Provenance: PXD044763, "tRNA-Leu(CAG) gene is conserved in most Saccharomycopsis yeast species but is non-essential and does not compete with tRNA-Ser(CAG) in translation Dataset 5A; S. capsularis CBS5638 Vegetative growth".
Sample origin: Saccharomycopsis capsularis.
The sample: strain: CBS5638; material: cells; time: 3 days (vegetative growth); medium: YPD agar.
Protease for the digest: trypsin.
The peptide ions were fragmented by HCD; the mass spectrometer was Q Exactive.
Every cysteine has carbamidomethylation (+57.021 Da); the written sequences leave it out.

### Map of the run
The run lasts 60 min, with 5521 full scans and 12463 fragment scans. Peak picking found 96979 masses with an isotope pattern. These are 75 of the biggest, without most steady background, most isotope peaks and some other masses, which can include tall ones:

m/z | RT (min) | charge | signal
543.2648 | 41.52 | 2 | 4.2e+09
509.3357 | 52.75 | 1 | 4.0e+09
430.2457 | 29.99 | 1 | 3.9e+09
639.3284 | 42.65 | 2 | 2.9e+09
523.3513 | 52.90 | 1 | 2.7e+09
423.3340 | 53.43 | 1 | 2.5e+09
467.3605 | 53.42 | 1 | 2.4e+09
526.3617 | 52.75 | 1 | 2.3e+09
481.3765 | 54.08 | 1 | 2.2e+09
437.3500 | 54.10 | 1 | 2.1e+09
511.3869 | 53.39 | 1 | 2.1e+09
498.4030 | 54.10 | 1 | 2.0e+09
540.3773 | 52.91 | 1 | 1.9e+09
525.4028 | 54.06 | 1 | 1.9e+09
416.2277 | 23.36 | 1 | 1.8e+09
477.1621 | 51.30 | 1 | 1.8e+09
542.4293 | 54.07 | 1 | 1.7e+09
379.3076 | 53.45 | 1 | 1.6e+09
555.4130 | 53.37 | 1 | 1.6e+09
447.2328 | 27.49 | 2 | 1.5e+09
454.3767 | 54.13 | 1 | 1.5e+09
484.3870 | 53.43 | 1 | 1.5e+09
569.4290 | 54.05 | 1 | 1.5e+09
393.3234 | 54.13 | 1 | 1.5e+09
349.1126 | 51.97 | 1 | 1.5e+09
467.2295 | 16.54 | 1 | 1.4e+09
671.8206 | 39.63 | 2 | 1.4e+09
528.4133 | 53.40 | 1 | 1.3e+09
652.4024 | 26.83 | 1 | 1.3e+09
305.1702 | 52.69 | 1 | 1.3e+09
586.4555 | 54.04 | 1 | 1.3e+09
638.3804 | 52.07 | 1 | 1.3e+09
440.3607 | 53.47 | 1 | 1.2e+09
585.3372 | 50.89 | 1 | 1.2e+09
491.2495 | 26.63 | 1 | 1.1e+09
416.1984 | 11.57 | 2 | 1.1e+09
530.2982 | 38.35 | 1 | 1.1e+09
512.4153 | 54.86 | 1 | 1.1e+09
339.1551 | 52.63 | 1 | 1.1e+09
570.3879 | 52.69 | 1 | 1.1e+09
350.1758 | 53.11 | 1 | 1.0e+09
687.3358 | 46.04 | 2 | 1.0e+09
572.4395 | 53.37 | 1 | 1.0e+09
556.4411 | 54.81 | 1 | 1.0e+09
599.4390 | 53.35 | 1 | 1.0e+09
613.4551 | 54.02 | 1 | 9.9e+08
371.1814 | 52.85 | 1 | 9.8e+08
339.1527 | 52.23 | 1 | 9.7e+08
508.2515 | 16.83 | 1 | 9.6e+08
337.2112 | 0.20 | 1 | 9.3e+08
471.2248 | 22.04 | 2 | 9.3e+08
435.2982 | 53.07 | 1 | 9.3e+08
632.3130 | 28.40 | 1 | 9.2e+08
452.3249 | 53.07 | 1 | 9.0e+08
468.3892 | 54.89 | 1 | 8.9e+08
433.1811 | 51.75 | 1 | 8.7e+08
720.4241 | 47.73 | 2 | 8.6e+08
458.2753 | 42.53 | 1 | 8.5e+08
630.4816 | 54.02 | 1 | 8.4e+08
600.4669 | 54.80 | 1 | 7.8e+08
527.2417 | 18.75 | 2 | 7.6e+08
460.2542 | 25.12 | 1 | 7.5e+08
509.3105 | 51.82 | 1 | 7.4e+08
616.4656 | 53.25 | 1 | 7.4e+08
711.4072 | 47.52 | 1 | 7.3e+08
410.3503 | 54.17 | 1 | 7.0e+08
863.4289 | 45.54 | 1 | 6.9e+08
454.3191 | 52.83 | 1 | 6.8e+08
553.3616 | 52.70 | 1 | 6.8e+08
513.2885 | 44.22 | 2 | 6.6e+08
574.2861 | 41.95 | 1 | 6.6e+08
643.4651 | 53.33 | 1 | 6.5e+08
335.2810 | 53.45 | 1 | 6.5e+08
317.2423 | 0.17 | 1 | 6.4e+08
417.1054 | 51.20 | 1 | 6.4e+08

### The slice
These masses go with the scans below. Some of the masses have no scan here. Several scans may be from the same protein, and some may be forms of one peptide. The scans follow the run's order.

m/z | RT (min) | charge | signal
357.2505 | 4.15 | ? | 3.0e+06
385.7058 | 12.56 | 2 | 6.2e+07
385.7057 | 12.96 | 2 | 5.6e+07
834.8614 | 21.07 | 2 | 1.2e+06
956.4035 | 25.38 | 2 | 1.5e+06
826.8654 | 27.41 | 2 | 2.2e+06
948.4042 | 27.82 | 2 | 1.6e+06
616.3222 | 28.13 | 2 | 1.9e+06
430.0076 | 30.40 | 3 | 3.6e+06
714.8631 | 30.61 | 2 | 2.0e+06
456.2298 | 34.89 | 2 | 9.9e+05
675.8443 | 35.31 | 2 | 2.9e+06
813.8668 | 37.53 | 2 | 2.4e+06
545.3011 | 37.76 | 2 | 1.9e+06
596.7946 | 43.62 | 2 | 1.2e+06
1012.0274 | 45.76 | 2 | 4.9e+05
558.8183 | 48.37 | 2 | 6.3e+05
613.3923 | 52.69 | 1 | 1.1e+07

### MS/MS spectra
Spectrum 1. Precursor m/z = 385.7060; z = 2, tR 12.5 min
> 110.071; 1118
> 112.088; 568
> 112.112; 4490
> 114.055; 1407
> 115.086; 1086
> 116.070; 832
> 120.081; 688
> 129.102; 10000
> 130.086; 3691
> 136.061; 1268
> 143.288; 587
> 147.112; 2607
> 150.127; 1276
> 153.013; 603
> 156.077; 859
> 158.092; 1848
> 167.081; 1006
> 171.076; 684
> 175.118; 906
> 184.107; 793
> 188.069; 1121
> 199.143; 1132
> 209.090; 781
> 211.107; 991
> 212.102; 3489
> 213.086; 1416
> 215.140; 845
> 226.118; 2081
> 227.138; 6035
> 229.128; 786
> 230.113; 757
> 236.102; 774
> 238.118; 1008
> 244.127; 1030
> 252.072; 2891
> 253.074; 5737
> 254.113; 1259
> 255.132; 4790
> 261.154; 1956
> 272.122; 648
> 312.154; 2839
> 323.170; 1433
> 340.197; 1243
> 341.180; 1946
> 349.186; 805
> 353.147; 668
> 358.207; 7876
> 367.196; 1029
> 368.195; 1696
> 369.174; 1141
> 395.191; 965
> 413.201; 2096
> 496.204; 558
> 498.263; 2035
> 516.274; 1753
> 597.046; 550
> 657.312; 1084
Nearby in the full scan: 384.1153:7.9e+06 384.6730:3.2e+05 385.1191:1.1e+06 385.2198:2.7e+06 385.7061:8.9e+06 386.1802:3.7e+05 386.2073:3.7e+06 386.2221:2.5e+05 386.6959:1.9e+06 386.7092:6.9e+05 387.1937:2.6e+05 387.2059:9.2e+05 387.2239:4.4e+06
Interpreted peaks: y1 +K = 147.112, y2 +N = 261.154, y3 +P = 358.207, y5 +GT = 516.274, b2 +[Delta:H(2)C(2)]-LD = 255.132, b3 +G = 312.154, b4 +T = 413.201, y1-H2O = 129.102, y1-NH3 = 130.086, y2-NH3 = 244.127, y3-H2O = 340.197, y3-NH3 = 341.180, y5-H2O = 498.263, b4-H2O = 395.191, a1 = 112.112, a2 = 227.138, int(PN-CO) = 184.107, int(PN) = 212.102
What it could be:
- [Delta:H(2)C(2)]-LDGTPNK	strong, 90%
From: phosphopyruvate hydratase (DASC09_020680, A0AAV5QIS0, Saccharomycopsis crataegensis)

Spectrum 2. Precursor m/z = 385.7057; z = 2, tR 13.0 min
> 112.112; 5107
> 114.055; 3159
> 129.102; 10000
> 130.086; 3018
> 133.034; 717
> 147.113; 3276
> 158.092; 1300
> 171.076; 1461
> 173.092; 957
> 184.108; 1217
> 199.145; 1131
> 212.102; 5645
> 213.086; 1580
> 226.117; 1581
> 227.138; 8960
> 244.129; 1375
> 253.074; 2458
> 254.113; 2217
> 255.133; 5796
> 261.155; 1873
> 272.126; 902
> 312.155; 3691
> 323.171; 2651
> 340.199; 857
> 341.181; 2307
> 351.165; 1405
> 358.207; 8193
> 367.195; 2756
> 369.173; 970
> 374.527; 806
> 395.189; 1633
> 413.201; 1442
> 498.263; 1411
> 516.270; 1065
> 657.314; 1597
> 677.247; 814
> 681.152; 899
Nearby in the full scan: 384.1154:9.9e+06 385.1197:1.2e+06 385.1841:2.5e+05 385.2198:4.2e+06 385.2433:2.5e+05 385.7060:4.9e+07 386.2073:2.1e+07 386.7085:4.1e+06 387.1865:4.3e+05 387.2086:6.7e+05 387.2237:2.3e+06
Same precursor as scan 1. The peaks in common include scan 1's b2, b3, b4, y1, y2, y3 and y5.
Interpreted peaks: y1 +K = 147.113, y2 +N = 261.155, y3 +P = 358.207, y5 +GT = 516.270, b2 +[Delta:H(2)C(2)]-LD = 255.133, b3 +G = 312.155, b4 +T = 413.201, y1-H2O = 129.102, y1-NH3 = 130.086, y2-NH3 = 244.129, y3-H2O = 340.199, y3-NH3 = 341.181, y5-H2O = 498.263, b4-H2O = 395.189, a1 = 112.112, a2 = 227.138, int(PN-CO) = 184.108, int(PN) = 212.102
What it could be:
- [Delta:H(2)C(2)]-LDGTPNK	strong, 90%
From: phosphopyruvate hydratase (DASC09_020680, A0AAV5QIS0, Saccharomycopsis crataegensis)

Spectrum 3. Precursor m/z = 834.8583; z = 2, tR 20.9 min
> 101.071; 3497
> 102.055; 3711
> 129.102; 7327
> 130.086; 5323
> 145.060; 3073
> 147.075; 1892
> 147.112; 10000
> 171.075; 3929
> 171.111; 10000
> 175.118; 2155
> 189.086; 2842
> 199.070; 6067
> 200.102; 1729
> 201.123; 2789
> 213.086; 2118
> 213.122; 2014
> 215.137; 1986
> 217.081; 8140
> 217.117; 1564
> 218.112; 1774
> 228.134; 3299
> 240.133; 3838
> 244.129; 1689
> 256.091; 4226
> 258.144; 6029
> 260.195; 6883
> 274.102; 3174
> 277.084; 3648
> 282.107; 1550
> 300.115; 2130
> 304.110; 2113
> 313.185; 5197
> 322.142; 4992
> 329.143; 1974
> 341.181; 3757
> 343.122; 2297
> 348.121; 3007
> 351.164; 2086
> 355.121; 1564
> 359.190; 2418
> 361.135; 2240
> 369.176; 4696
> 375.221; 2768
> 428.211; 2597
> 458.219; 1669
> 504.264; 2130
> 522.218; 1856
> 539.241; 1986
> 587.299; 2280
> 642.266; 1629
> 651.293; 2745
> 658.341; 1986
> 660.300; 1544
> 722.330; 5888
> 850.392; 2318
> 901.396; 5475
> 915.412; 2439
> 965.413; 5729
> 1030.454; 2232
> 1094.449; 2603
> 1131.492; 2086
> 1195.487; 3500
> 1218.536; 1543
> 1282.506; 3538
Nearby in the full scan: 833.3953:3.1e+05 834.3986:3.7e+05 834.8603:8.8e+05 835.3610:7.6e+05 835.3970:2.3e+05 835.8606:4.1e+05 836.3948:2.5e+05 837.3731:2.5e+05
Interpreted peaks: y1 +K = 147.112, y2 +I = 260.195, y3 +D = 375.221, y4 +E = 504.264, y5 +M[Oxidation] = 651.293, y6 +A = 722.330, y7 +Q = 850.392, y8 +D = 965.413, y9 +E = 1094.449, b2 +IG = 171.111, b3 +S = 258.144, y1-H2O = 129.102, y1-NH3 = 130.086, y5-CH4SO = 587.299, y6-CH4SO = 658.341, y11-CH4SO = 1218.536, b3-H2O = 240.133, b4-H2O = 369.176, int(GSE-H2O) = 256.091, int(GSE) = 274.102, int(SES) = 304.110, int(AM[Oxidation]E) = 348.121, int(GSES) = 361.135, Imm-Q = 101.071, Imm-E = 102.055
What it could be:
- IGSESTEDQAM[Oxidation]EDIK	very strong, 99%
From: Alpha-S1-casein (CSN1S1, P02662, Bos taurus), a common contaminant

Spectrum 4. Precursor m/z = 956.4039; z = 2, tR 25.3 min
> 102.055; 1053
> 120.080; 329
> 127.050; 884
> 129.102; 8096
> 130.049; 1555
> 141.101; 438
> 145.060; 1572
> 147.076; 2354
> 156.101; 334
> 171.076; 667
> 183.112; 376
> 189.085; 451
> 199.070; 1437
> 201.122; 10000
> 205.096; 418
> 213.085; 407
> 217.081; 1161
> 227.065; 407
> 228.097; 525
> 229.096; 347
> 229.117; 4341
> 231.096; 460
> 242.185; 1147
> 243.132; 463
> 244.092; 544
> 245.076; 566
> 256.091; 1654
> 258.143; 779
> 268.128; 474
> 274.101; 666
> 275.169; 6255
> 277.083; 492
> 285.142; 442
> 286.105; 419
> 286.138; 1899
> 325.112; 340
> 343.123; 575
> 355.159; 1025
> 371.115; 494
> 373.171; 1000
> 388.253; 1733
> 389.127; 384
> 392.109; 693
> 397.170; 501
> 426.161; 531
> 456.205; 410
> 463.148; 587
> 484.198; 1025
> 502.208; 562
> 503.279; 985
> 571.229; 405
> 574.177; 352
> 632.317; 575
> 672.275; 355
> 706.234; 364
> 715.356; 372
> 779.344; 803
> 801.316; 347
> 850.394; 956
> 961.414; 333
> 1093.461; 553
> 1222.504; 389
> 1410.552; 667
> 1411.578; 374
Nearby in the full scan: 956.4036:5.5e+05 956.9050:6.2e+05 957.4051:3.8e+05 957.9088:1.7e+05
Interpreted peaks: y1 +Q = 147.076, y2 +K = 275.169, y3 +I = 388.253, y4 +D = 503.279, y5 +E = 632.317, y7 +AM[Oxidation] = 850.394, b2 +DI = 229.117, b3 +G = 286.138, b4 +S = 373.171, b5 +E = 502.208, y1-NH3 = 130.049, y6-CH4SO = 715.356, y8-NH3 = 961.414, b3-H2O = 268.128, b4-H2O = 355.159, b5-H2O = 484.198, b6-H2O = 571.229, b7-H2O = 672.275, b8-H2O = 801.316, a2 = 201.122, a3 = 258.143, int(GS-H2O) = 127.050, int(GS) = 145.060, int(ST-H2O) = 171.076, int(ST) = 189.085, int(SE-H2O) = 199.070, int(TE-H2O) = 213.085, int(SE) = 217.081, int(ED-H2O) = 227.065, int(TE) = 231.096, int(IK) = 242.185, int(DQ) = 244.092, int(ED) = 245.076, int(GSE-H2O) = 256.091, int(GSE) = 274.101, int(M[Oxidation]E) = 277.083, int(M[Oxidation]ED) = 392.109, int(AM[Oxidation]ED) = 463.148, Imm-E = 102.055
What it could be:
- DIGSESTEDQAM[Oxidation]EDIKQ	very strong, 99%
From: Alpha-S1-casein (CSN1S1, P02662, Bos taurus), a common contaminant

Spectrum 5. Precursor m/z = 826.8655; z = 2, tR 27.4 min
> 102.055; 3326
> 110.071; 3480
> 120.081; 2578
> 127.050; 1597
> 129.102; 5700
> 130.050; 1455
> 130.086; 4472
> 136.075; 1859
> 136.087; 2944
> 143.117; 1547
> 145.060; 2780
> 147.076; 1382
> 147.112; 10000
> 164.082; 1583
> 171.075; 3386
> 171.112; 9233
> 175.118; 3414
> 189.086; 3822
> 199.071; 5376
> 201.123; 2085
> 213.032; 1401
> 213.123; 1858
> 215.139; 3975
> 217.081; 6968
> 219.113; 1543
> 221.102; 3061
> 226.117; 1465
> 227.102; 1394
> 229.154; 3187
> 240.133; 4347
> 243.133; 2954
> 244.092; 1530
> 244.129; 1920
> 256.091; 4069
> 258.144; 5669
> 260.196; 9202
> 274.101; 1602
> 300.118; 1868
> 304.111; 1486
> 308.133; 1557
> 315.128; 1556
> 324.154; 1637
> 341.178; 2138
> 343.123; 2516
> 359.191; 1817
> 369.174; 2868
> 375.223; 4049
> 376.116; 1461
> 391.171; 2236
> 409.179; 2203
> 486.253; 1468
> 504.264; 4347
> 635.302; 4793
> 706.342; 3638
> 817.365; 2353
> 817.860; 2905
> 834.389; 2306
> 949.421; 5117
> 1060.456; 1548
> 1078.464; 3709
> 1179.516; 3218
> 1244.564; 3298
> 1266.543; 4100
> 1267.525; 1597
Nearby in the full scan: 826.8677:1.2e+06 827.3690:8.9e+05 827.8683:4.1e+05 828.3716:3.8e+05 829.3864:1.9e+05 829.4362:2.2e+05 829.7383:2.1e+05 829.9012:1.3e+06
Against scan 3, this peptide measures about 15.99 Da lighter. Shared peaks include that scan's b2, b3, y1, y2, y3 and y4. Moved by the same mass: that scan's y5 to 635.302, y6 to 706.342, y7 to 834.389, y8 to 949.421, y9 to 1078.464.
Interpreted peaks: y1 +K = 147.112, y2 +I = 260.196, y3 +D = 375.223, y4 +E = 504.264, y5 +M = 635.302, y6 +A = 706.342, y7 +Q = 834.389, y8 +D = 949.421, y9 +E = 1078.464, y10 +T = 1179.516, y11 +S = 1266.543, b2 +IG = 171.112, b3 +S = 258.144, y1-H2O = 129.102, y1-NH3 = 130.086, y4-H2O = 486.253, y7-NH3 = 817.365, y9-H2O = 1060.456, b3-H2O = 240.133, b4-H2O = 369.174, a2 = 143.117, parent-H2O++ = 817.860, int(GS-H2O) = 127.050, int(GS) = 145.060, int(ST-H2O) = 171.075, int(ST) = 189.086, int(SE-H2O) = 199.071, int(SE) = 217.081, int(DQ) = 244.092, int(GSE-H2O) = 256.091, int(GSE) = 274.101, int(SES) = 304.111, int(DQA) = 315.128, int(MED) = 376.116, Imm-E = 102.055
What it could be:
- IGSESTEDQAMEDIK	very strong, 99%
From: Alpha-S1-casein (CSN1S1, P02662, Bos taurus), a common contaminant

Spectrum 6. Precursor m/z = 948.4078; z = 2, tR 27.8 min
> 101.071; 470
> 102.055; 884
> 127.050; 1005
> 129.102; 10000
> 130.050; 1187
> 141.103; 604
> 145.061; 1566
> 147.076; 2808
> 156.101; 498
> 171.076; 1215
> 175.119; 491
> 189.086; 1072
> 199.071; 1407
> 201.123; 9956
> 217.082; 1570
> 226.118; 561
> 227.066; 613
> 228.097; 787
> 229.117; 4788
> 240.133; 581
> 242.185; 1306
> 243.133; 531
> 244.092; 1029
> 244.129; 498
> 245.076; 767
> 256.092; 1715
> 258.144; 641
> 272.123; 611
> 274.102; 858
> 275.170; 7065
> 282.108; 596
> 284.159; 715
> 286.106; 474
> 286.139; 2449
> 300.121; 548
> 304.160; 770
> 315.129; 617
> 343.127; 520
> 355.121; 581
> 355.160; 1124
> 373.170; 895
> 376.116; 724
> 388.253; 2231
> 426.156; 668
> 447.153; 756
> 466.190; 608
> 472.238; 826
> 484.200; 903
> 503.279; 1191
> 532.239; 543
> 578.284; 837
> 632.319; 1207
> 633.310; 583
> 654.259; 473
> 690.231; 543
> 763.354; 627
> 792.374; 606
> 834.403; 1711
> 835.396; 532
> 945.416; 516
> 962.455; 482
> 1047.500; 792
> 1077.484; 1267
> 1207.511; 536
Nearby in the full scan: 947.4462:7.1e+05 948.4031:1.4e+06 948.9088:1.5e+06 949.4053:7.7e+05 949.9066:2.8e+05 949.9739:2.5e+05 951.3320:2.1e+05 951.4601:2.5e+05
Relative to scan 4, this peptide measures about 15.99 Da lighter. Recurring here: scan 4's b2, b3, b4, y1, y2, y3, y4 and y5. Shifted by that mass: that scan's y7 to 834.403.
Interpreted peaks: y1 +Q = 147.076, y2 +K = 275.170, y3 +I = 388.253, y4 +D = 503.279, y5 +E = 632.319, y7 +AM = 834.403, y8 +Q = 962.455, y9 +D = 1077.484, b2 +DI = 229.117, b3 +G = 286.139, b4 +S = 373.170, y1-NH3 = 130.050, b4-H2O = 355.160, b5-H2O = 484.200, a2 = 201.123, a3 = 258.144, int(GS-H2O) = 127.050, int(GS) = 145.061, int(ST-H2O) = 171.076, int(ST) = 189.086, int(SE-H2O) = 199.071, int(SE) = 217.082, int(ED-H2O) = 227.066, int(IK) = 242.185, int(DQ) = 244.092, int(ED) = 245.076, int(GSE-H2O) = 256.092, int(GSE) = 274.102, int(DQA) = 315.129, int(MED) = 376.116, int(AMED) = 447.153, Imm-Q = 101.071, Imm-E = 102.055
What it could be:
- DIGSESTEDQAMEDIKQ	very strong, 99%
From: Alpha-S1-casein (CSN1S1, P02662, Bos taurus), a common contaminant

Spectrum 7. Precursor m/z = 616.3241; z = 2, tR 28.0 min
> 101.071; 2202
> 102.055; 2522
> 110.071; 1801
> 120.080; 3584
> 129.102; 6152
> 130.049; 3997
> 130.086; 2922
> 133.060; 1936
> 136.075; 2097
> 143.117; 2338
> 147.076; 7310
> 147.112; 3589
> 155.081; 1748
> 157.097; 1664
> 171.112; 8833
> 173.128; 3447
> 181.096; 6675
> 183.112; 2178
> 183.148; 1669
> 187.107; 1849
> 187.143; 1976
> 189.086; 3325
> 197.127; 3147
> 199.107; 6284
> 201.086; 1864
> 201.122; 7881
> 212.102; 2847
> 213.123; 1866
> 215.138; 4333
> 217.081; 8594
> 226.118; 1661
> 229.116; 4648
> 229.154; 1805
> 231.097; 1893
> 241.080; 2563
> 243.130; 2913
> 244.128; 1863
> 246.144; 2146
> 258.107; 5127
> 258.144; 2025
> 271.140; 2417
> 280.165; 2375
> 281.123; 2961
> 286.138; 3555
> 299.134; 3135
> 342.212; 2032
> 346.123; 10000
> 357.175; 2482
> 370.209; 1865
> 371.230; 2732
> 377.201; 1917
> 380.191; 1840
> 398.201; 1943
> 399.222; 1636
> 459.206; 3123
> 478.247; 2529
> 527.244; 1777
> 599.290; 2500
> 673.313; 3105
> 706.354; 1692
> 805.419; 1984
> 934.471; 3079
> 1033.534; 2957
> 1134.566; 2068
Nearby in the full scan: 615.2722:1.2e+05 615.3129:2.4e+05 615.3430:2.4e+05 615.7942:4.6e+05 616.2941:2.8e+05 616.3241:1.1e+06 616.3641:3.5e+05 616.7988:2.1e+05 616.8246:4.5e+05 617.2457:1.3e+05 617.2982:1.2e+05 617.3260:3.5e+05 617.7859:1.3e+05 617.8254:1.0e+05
Interpreted peaks: y1 +K = 147.112, y3 +TE = 377.201, y4 +T = 478.247, y6 +DL = 706.354, y7 +V = 805.419, y8 +E = 934.471, y9 +V = 1033.534, b2 +PT = 199.107, y1-H2O = 129.102, y1-NH3 = 130.086, y2-H2O = 258.144, b2-H2O = 181.096, b3-H2O = 280.165, a2 = 171.112, Imm-E = 102.055
What it could be:
- PTVEVDLTTEK	very strong, 99%
From: phosphopyruvate hydratase (DASC09_020680, A0AAV5QIS0, Saccharomycopsis crataegensis)

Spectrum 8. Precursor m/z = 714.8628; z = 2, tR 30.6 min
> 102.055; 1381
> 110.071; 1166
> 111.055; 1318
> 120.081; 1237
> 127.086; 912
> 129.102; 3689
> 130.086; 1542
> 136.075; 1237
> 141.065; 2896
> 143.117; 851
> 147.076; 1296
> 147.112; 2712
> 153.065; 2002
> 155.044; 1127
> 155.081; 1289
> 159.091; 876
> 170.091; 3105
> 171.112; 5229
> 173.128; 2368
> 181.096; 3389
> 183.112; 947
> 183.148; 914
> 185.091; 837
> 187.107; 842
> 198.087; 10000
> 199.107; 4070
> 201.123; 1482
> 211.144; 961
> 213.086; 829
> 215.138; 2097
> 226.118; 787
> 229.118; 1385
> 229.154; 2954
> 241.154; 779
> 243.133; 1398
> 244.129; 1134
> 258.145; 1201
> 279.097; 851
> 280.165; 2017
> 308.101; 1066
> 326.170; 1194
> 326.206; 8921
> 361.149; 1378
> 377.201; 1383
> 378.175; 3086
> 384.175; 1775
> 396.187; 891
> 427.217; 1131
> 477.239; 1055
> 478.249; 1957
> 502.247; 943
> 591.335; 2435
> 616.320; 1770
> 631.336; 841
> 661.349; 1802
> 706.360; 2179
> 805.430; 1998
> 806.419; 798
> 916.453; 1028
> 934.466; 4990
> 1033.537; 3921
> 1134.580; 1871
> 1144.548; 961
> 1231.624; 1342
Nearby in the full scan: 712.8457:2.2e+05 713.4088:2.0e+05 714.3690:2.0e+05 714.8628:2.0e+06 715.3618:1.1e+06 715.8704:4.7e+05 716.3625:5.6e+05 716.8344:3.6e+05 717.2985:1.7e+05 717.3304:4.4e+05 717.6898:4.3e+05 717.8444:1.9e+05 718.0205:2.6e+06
Compared with scan 7, the neutral mass is about 197.08 Da heavier. The peaks in common include that scan's y1, y3, y4, y6, y7, y8 and y9. Shifted by that mass: that scan's b2 to 396.187 (b4 here).
Interpreted peaks: y1 +K = 147.112, y3 +TE = 377.201, y4 +T = 478.249, y5 +L = 591.335, y6 +D = 706.360, y7 +V = 805.430, y8 +E = 934.466, y9 +V = 1033.537, y10 +T = 1134.580, y11 +P = 1231.624, y11++ = 616.320, b2 +[Delta:H(2)C(2)]-GN = 198.087, b4 +PT = 396.187, y1-H2O = 129.102, y1-NH3 = 130.086, y2-H2O = 258.145, y8-H2O = 916.453, b4-H2O = 378.175, b5-H2O = 477.239, a2 = 170.091, int(PTVE) = 427.217, Imm-E = 102.055
What it could be:
- [Delta:H(2)C(2)]-GNPTVEVDLTTEK	strong, 85%
- anything else	very weak, 15%
From: phosphopyruvate hydratase (DASC09_020680, A0AAV5QIS0, Saccharomycopsis crataegensis)

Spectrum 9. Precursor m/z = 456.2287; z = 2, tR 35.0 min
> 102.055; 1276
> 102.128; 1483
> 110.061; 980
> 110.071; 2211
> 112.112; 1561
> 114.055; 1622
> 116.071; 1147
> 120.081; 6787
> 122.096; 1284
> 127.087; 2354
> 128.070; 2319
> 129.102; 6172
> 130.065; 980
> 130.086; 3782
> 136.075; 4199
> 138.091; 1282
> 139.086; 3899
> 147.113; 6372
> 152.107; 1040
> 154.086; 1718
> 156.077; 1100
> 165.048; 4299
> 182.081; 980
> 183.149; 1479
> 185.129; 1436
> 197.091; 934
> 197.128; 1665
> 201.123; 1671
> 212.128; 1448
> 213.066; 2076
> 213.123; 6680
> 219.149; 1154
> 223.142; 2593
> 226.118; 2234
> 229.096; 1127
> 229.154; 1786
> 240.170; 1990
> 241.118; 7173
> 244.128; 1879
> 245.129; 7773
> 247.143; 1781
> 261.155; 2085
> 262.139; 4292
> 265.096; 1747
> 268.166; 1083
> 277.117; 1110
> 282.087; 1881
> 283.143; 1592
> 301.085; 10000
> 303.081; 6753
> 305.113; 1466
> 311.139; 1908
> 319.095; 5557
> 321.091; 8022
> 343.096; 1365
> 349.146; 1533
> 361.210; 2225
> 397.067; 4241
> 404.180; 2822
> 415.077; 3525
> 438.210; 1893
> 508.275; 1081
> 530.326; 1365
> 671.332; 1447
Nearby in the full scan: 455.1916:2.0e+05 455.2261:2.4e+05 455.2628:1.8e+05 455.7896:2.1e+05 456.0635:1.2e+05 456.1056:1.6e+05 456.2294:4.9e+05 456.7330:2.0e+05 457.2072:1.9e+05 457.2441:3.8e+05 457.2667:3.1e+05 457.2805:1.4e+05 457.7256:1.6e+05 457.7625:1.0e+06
Interpreted peaks: y1 +K = 147.113, y2 +D = 262.139, y3 +V = 361.210, y4 +F = 508.275, y5 +Y = 671.332, b2 +[Delta:H(2)C(2)]-VD = 241.118, b3 +Y = 404.180, y1-H2O = 129.102, y1-NH3 = 130.086, y2-H2O = 244.128, a2 = 213.123, Imm-F = 120.081, Imm-Y = 136.075
What it could be:
- [Delta:H(2)C(2)]-VDYFVDK	strong, 90%
From: NADH-cytochrome b5 reductase (DASC09_002400, A0AAV5QES5, Saccharomycopsis crataegensis)

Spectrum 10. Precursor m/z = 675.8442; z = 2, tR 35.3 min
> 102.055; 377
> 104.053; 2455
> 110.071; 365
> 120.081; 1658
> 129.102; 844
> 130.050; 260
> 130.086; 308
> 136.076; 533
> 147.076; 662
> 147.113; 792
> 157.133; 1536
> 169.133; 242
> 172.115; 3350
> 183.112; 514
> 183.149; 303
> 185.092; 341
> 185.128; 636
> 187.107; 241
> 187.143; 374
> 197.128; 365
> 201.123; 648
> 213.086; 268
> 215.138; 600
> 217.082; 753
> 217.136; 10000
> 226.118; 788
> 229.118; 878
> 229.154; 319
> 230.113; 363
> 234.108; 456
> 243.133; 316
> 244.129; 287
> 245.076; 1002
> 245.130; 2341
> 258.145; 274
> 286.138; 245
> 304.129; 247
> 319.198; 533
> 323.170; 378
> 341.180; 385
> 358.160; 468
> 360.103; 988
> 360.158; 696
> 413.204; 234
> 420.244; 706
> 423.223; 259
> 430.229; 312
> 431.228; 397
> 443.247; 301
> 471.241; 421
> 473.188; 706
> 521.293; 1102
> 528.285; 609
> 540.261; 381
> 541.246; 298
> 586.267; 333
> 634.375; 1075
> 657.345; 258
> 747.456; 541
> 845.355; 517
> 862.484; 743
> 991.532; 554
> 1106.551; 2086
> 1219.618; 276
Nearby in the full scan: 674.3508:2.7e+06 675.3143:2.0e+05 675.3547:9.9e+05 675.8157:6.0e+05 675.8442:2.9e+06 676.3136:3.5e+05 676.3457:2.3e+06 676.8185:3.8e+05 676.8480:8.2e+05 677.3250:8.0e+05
Interpreted peaks: none made
What it could be: not identified

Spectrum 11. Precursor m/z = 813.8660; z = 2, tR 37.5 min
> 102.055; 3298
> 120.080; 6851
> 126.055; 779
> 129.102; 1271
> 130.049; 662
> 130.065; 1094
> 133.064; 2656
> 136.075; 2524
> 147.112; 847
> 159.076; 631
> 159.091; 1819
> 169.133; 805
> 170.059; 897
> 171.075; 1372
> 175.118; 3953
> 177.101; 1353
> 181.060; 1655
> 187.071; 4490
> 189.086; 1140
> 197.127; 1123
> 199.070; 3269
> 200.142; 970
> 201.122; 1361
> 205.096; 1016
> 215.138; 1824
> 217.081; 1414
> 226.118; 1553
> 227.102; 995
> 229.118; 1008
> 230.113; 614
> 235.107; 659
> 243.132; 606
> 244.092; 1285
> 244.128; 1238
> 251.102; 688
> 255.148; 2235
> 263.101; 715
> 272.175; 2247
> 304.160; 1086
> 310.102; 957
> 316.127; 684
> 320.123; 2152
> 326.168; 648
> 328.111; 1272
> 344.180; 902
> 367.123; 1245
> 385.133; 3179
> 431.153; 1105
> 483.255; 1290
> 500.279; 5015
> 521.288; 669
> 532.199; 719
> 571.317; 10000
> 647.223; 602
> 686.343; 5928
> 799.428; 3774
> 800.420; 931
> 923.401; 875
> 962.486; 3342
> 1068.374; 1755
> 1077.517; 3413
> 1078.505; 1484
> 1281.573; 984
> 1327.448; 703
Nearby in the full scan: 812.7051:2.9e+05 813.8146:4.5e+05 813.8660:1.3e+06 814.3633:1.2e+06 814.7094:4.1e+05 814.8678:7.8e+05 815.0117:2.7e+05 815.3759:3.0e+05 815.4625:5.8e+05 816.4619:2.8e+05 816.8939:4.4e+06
Interpreted peaks: y1 +R = 175.118, y2 +E = 304.160, y4 +PV = 500.279, y5 +A = 571.317, y6 +D = 686.343, y7 +L = 799.428, y8 +Y = 962.486, y9 +D = 1077.517, b2 +ES = 217.081, y4-NH3 = 483.255, b2-H2O = 199.070, b3-H2O = 328.111, b4-H2O = 385.133, b5-H2O = 532.199, b6-H2O = 647.223, a1 = 102.055, a2 = 189.086, int(EG-CO) = 159.076, int(PV-CO) = 169.133, int(GF-CO) = 177.101, int(EG) = 187.071, int(PV) = 197.127, int(LD-CO) = 201.122, int(GF) = 205.096, int(LD) = 229.118, int(FD-CO) = 235.107, int(FD) = 263.101, int(GFD) = 320.123, int(PVE) = 326.168, Imm-F = 120.080, Imm-Y = 136.075
What it could be:
- ESEGFDYLDAPVER	very strong, 99%
From: Pyruvate dehydrogenase E1 component subunit beta (DASC09_011020, A0AAV5QG75, Saccharomycopsis crataegensis)

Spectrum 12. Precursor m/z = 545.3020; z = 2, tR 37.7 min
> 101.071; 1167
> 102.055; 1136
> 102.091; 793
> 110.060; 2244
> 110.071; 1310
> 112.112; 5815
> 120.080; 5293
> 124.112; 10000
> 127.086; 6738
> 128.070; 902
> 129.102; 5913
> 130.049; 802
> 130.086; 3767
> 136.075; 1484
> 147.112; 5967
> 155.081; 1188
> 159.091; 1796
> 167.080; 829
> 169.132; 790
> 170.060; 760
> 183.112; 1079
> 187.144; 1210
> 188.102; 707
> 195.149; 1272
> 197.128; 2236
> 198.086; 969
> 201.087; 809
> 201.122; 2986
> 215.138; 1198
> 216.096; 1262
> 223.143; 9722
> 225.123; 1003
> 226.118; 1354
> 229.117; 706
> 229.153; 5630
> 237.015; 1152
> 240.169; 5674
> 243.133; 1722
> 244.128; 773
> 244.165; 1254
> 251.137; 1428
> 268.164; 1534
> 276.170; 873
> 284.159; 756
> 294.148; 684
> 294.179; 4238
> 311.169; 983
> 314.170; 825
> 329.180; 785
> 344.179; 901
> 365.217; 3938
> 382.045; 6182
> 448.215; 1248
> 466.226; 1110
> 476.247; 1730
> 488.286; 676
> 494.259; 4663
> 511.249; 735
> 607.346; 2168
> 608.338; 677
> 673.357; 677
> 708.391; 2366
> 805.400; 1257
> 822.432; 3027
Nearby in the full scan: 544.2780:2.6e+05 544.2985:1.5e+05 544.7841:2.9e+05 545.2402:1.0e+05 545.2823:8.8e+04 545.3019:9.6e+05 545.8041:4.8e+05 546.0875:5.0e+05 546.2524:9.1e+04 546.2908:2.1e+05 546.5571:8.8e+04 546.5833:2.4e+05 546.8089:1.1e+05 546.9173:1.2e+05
Interpreted peaks: y1 +K = 147.112, y2 +F = 294.179, y3 +A = 365.217, y4 +E = 494.259, y5 +I = 607.346, y6 +T = 708.391, y7 +N = 822.432, b1 +[Delta:H(2)C(2)]-Q = 155.081, b2 +L = 268.164, y1-H2O = 129.102, y1-NH3 = 130.086, y2-H2O = 276.170, y4-H2O = 476.247, y7-NH3 = 805.400, b2-NH3 = 251.137, b4-NH3 = 466.226, a1 = 127.086, a2 = 240.169, int(LNT-H2O) = 311.169, int(IEA) = 314.170, int(LNT) = 329.180, int(TIE) = 344.179, Imm-Q = 101.071, Imm-E = 102.055, Imm-F = 120.080
What it could be:
- [Delta:H(2)C(2)]-QLNTIEAFK	strong, 85%
- anything else	very weak, 15%
From: ATP synthase subunit d, mitochondrial (DASC09_022570, A0AAV5QJF3, Saccharomycopsis crataegensis)

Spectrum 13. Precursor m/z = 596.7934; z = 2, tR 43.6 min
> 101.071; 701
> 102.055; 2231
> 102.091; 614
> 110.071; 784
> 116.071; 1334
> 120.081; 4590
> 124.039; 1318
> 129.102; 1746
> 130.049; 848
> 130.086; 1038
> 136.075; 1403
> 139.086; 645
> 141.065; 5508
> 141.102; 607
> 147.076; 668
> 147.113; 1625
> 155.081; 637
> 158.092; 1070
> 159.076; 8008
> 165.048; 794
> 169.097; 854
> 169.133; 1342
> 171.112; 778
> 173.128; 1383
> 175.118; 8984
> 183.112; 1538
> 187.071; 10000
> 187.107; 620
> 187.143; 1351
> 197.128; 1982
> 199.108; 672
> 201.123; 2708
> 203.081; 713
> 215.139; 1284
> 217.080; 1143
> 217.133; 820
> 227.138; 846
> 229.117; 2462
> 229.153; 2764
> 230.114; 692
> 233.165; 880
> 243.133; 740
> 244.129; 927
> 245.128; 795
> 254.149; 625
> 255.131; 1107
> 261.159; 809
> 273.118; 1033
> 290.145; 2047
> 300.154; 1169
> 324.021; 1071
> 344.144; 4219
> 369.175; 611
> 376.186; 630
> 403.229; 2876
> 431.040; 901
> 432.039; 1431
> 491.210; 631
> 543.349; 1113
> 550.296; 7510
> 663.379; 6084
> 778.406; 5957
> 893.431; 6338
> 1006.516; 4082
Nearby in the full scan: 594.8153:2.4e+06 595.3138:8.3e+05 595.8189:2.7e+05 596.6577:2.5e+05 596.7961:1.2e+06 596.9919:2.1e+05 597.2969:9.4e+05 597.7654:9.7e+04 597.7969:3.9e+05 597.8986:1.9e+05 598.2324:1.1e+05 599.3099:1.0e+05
Interpreted peaks: y1 +R = 175.118, y2 +D = 290.145, y3 +I = 403.229, y4 +F = 550.296, y5 +L = 663.379, y6 +D = 778.406, y7 +D = 893.431, y8 +L = 1006.516, b2 +GE = 187.071, b3 +L = 300.154, y1-NH3 = 158.092, y2-NH3 = 273.118, a2 = 159.076, int(LD-CO) = 201.123, int(EL-CO) = 215.139, int(LD) = 229.117, int(LF-CO) = 233.165, int(EL) = 243.133, int(LF) = 261.159, int(LDD) = 344.144, int(DLF) = 376.186, int(DDLF) = 491.210, Imm-E = 102.055, Imm-F = 120.081
What it could be:
- GELDDLFIDR	very strong, 99%
From: Lipid-binding protein (DASC09_013650, A0AAV5QI27, Saccharomycopsis crataegensis)

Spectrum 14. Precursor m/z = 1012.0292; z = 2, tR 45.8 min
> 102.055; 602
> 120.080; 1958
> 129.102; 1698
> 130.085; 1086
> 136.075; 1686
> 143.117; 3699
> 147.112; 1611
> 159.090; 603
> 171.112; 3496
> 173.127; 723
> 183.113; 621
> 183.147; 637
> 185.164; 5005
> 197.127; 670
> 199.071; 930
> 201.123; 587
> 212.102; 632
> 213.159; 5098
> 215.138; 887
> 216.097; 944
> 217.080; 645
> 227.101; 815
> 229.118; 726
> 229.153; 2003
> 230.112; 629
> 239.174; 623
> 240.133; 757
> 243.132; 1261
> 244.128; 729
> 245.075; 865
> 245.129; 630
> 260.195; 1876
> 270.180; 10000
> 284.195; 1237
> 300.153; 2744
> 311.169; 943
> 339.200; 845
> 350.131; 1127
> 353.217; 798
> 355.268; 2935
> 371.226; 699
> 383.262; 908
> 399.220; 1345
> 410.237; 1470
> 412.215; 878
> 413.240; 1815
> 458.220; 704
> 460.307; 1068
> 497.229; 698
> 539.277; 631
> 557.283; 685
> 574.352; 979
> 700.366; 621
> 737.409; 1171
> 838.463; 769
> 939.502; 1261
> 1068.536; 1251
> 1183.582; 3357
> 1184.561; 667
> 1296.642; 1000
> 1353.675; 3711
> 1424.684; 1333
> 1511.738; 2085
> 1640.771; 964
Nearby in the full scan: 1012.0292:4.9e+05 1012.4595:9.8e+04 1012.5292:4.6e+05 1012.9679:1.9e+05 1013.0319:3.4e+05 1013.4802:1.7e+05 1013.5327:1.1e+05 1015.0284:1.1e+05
Interpreted peaks: y1 +K = 147.112, y2 +L = 260.195, y4 +SI = 460.307, y5 +N = 574.352, y6 +Y = 737.409, y7 +T = 838.463, y8 +T = 939.502, y9 +E = 1068.536, y10 +D = 1183.582, y11 +I = 1296.642, y12 +G = 1353.675, y14 +SA = 1511.738, y15 +E = 1640.771, b2 +VL = 213.159, b3 +G = 270.180, b4 +L = 383.262, y1-H2O = 129.102, y1-NH3 = 130.085, y3-H2O = 355.268, a2 = 185.164, int(LG-CO) = 143.117, int(LG) = 171.112, int(SI-CO) = 173.127, int(SI-H2O) = 183.113, int(ES-H2O) = 199.071, int(SI) = 201.123, int(LE-CO) = 215.138, int(SAG) = 216.097, int(ES) = 217.080, int(ID) = 229.118, int(LE) = 243.132, int(DE) = 245.075, int(LGL) = 284.195, int(GLE) = 300.153, Imm-E = 102.055, Imm-Y = 136.075
What it could be:
- VLGLESAGIDETTYNSILK	very strong, 99%
From: Actin (act1, Q9P3W8, Saccharomycopsis capsularis)

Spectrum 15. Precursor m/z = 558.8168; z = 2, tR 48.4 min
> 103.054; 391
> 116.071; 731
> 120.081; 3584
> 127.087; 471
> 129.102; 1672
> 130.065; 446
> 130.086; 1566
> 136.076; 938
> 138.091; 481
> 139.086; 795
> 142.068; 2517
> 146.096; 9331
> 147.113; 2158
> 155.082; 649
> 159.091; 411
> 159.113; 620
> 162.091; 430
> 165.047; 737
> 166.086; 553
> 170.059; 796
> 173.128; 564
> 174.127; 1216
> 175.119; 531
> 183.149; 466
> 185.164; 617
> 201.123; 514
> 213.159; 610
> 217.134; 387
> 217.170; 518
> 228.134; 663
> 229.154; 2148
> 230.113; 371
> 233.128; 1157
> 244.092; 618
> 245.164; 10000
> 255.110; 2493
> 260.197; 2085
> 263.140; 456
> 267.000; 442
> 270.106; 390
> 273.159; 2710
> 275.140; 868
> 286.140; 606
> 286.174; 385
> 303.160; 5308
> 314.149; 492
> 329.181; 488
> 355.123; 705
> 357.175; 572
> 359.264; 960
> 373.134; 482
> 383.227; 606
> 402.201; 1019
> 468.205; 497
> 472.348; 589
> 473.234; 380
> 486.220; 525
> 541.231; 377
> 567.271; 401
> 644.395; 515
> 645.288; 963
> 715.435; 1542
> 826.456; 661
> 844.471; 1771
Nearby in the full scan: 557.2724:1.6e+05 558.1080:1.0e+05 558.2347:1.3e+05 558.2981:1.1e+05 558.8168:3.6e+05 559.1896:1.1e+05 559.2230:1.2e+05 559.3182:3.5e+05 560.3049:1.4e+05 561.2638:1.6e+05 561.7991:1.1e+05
Interpreted peaks: y1 +K = 147.113, y2 +L = 260.197, y3 +V = 359.264, y4 +I = 472.348, y6 +GD = 644.395, y7 +A = 715.435, y8 +E = 844.471, b2 +[Delta:H(2)C(2)]-VF = 273.159, b3 +E = 402.201, b4 +A = 473.234, b6 +GD = 645.288, y1-H2O = 129.102, y1-NH3 = 130.086, y8-H2O = 826.456, a2 = 245.164, int(AGD) = 244.092, int(GDI) = 286.140, int(AGDI) = 357.175, int(EAGD) = 373.134, Imm-F = 120.081
What it could be:
- [Delta:H(2)C(2)]-VFEAGDIVLK	strong, 85%
- anything else	very weak, 15%
From: Phenylalanine--tRNA ligase beta subunit (DASC09_018650, A0AAV5QHX1, Saccharomycopsis crataegensis)

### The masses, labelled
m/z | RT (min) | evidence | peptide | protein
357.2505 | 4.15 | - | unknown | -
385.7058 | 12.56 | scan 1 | [Delta:H(2)C(2)]-LDGTPNK | phosphopyruvate hydratase (A0AAV5QIS0)
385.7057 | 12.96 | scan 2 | [Delta:H(2)C(2)]-LDGTPNK | phosphopyruvate hydratase (A0AAV5QIS0)
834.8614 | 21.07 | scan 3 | IGSESTEDQAM[Oxidation]EDIK | CSN1S1 of Bos taurus, a contaminant
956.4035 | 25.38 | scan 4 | DIGSESTEDQAM[Oxidation]EDIKQ | CSN1S1 of Bos taurus, a contaminant
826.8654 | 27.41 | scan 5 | IGSESTEDQAMEDIK | CSN1S1 of Bos taurus, a contaminant
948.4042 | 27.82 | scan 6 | DIGSESTEDQAMEDIKQ | CSN1S1 of Bos taurus, a contaminant
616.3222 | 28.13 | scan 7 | PTVEVDLTTEK | phosphopyruvate hydratase (A0AAV5QIS0)
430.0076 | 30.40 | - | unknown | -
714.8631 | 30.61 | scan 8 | [Delta:H(2)C(2)]-GNPTVEVDLTTEK | phosphopyruvate hydratase (A0AAV5QIS0)
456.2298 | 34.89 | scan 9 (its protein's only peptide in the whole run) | [Delta:H(2)C(2)]-VDYFVDK | NADH-cytochrome b5 reductase (A0AAV5QES5) (rests on one peptide)
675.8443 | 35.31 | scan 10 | unknown | -
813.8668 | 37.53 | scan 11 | ESEGFDYLDAPVER | Pyruvate dehydrogenase E1 component subunit beta (A0AAV5QG75)
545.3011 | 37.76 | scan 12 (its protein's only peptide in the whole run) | [Delta:H(2)C(2)]-QLNTIEAFK | ATP synthase subunit d, mitochondrial (A0AAV5QJF3) (rests on one peptide)
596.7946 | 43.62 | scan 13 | GELDDLFIDR | Lipid-binding protein (A0AAV5QI27)
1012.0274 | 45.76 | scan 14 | VLGLESAGIDETTYNSILK | act1
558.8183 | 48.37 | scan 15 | [Delta:H(2)C(2)]-VFEAGDIVLK | Phenylalanine--tRNA ligase beta subunit (A0AAV5QHX1)
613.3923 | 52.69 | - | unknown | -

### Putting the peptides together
- Scans 1, 2, 7 and 8: 3 peptides of phosphopyruvate hydratase (DASC09_020680, A0AAV5QIS0, Saccharomycopsis crataegensis). These scans cover residues 16-28 and 97-103 of its 436 residues.
- Scans 3, 4, 5 and 6: 2 peptides of Alpha-S1-casein (CSN1S1, P02662, Bos taurus), a common contaminant. These scans cover residues 58-74 of its 214 residues.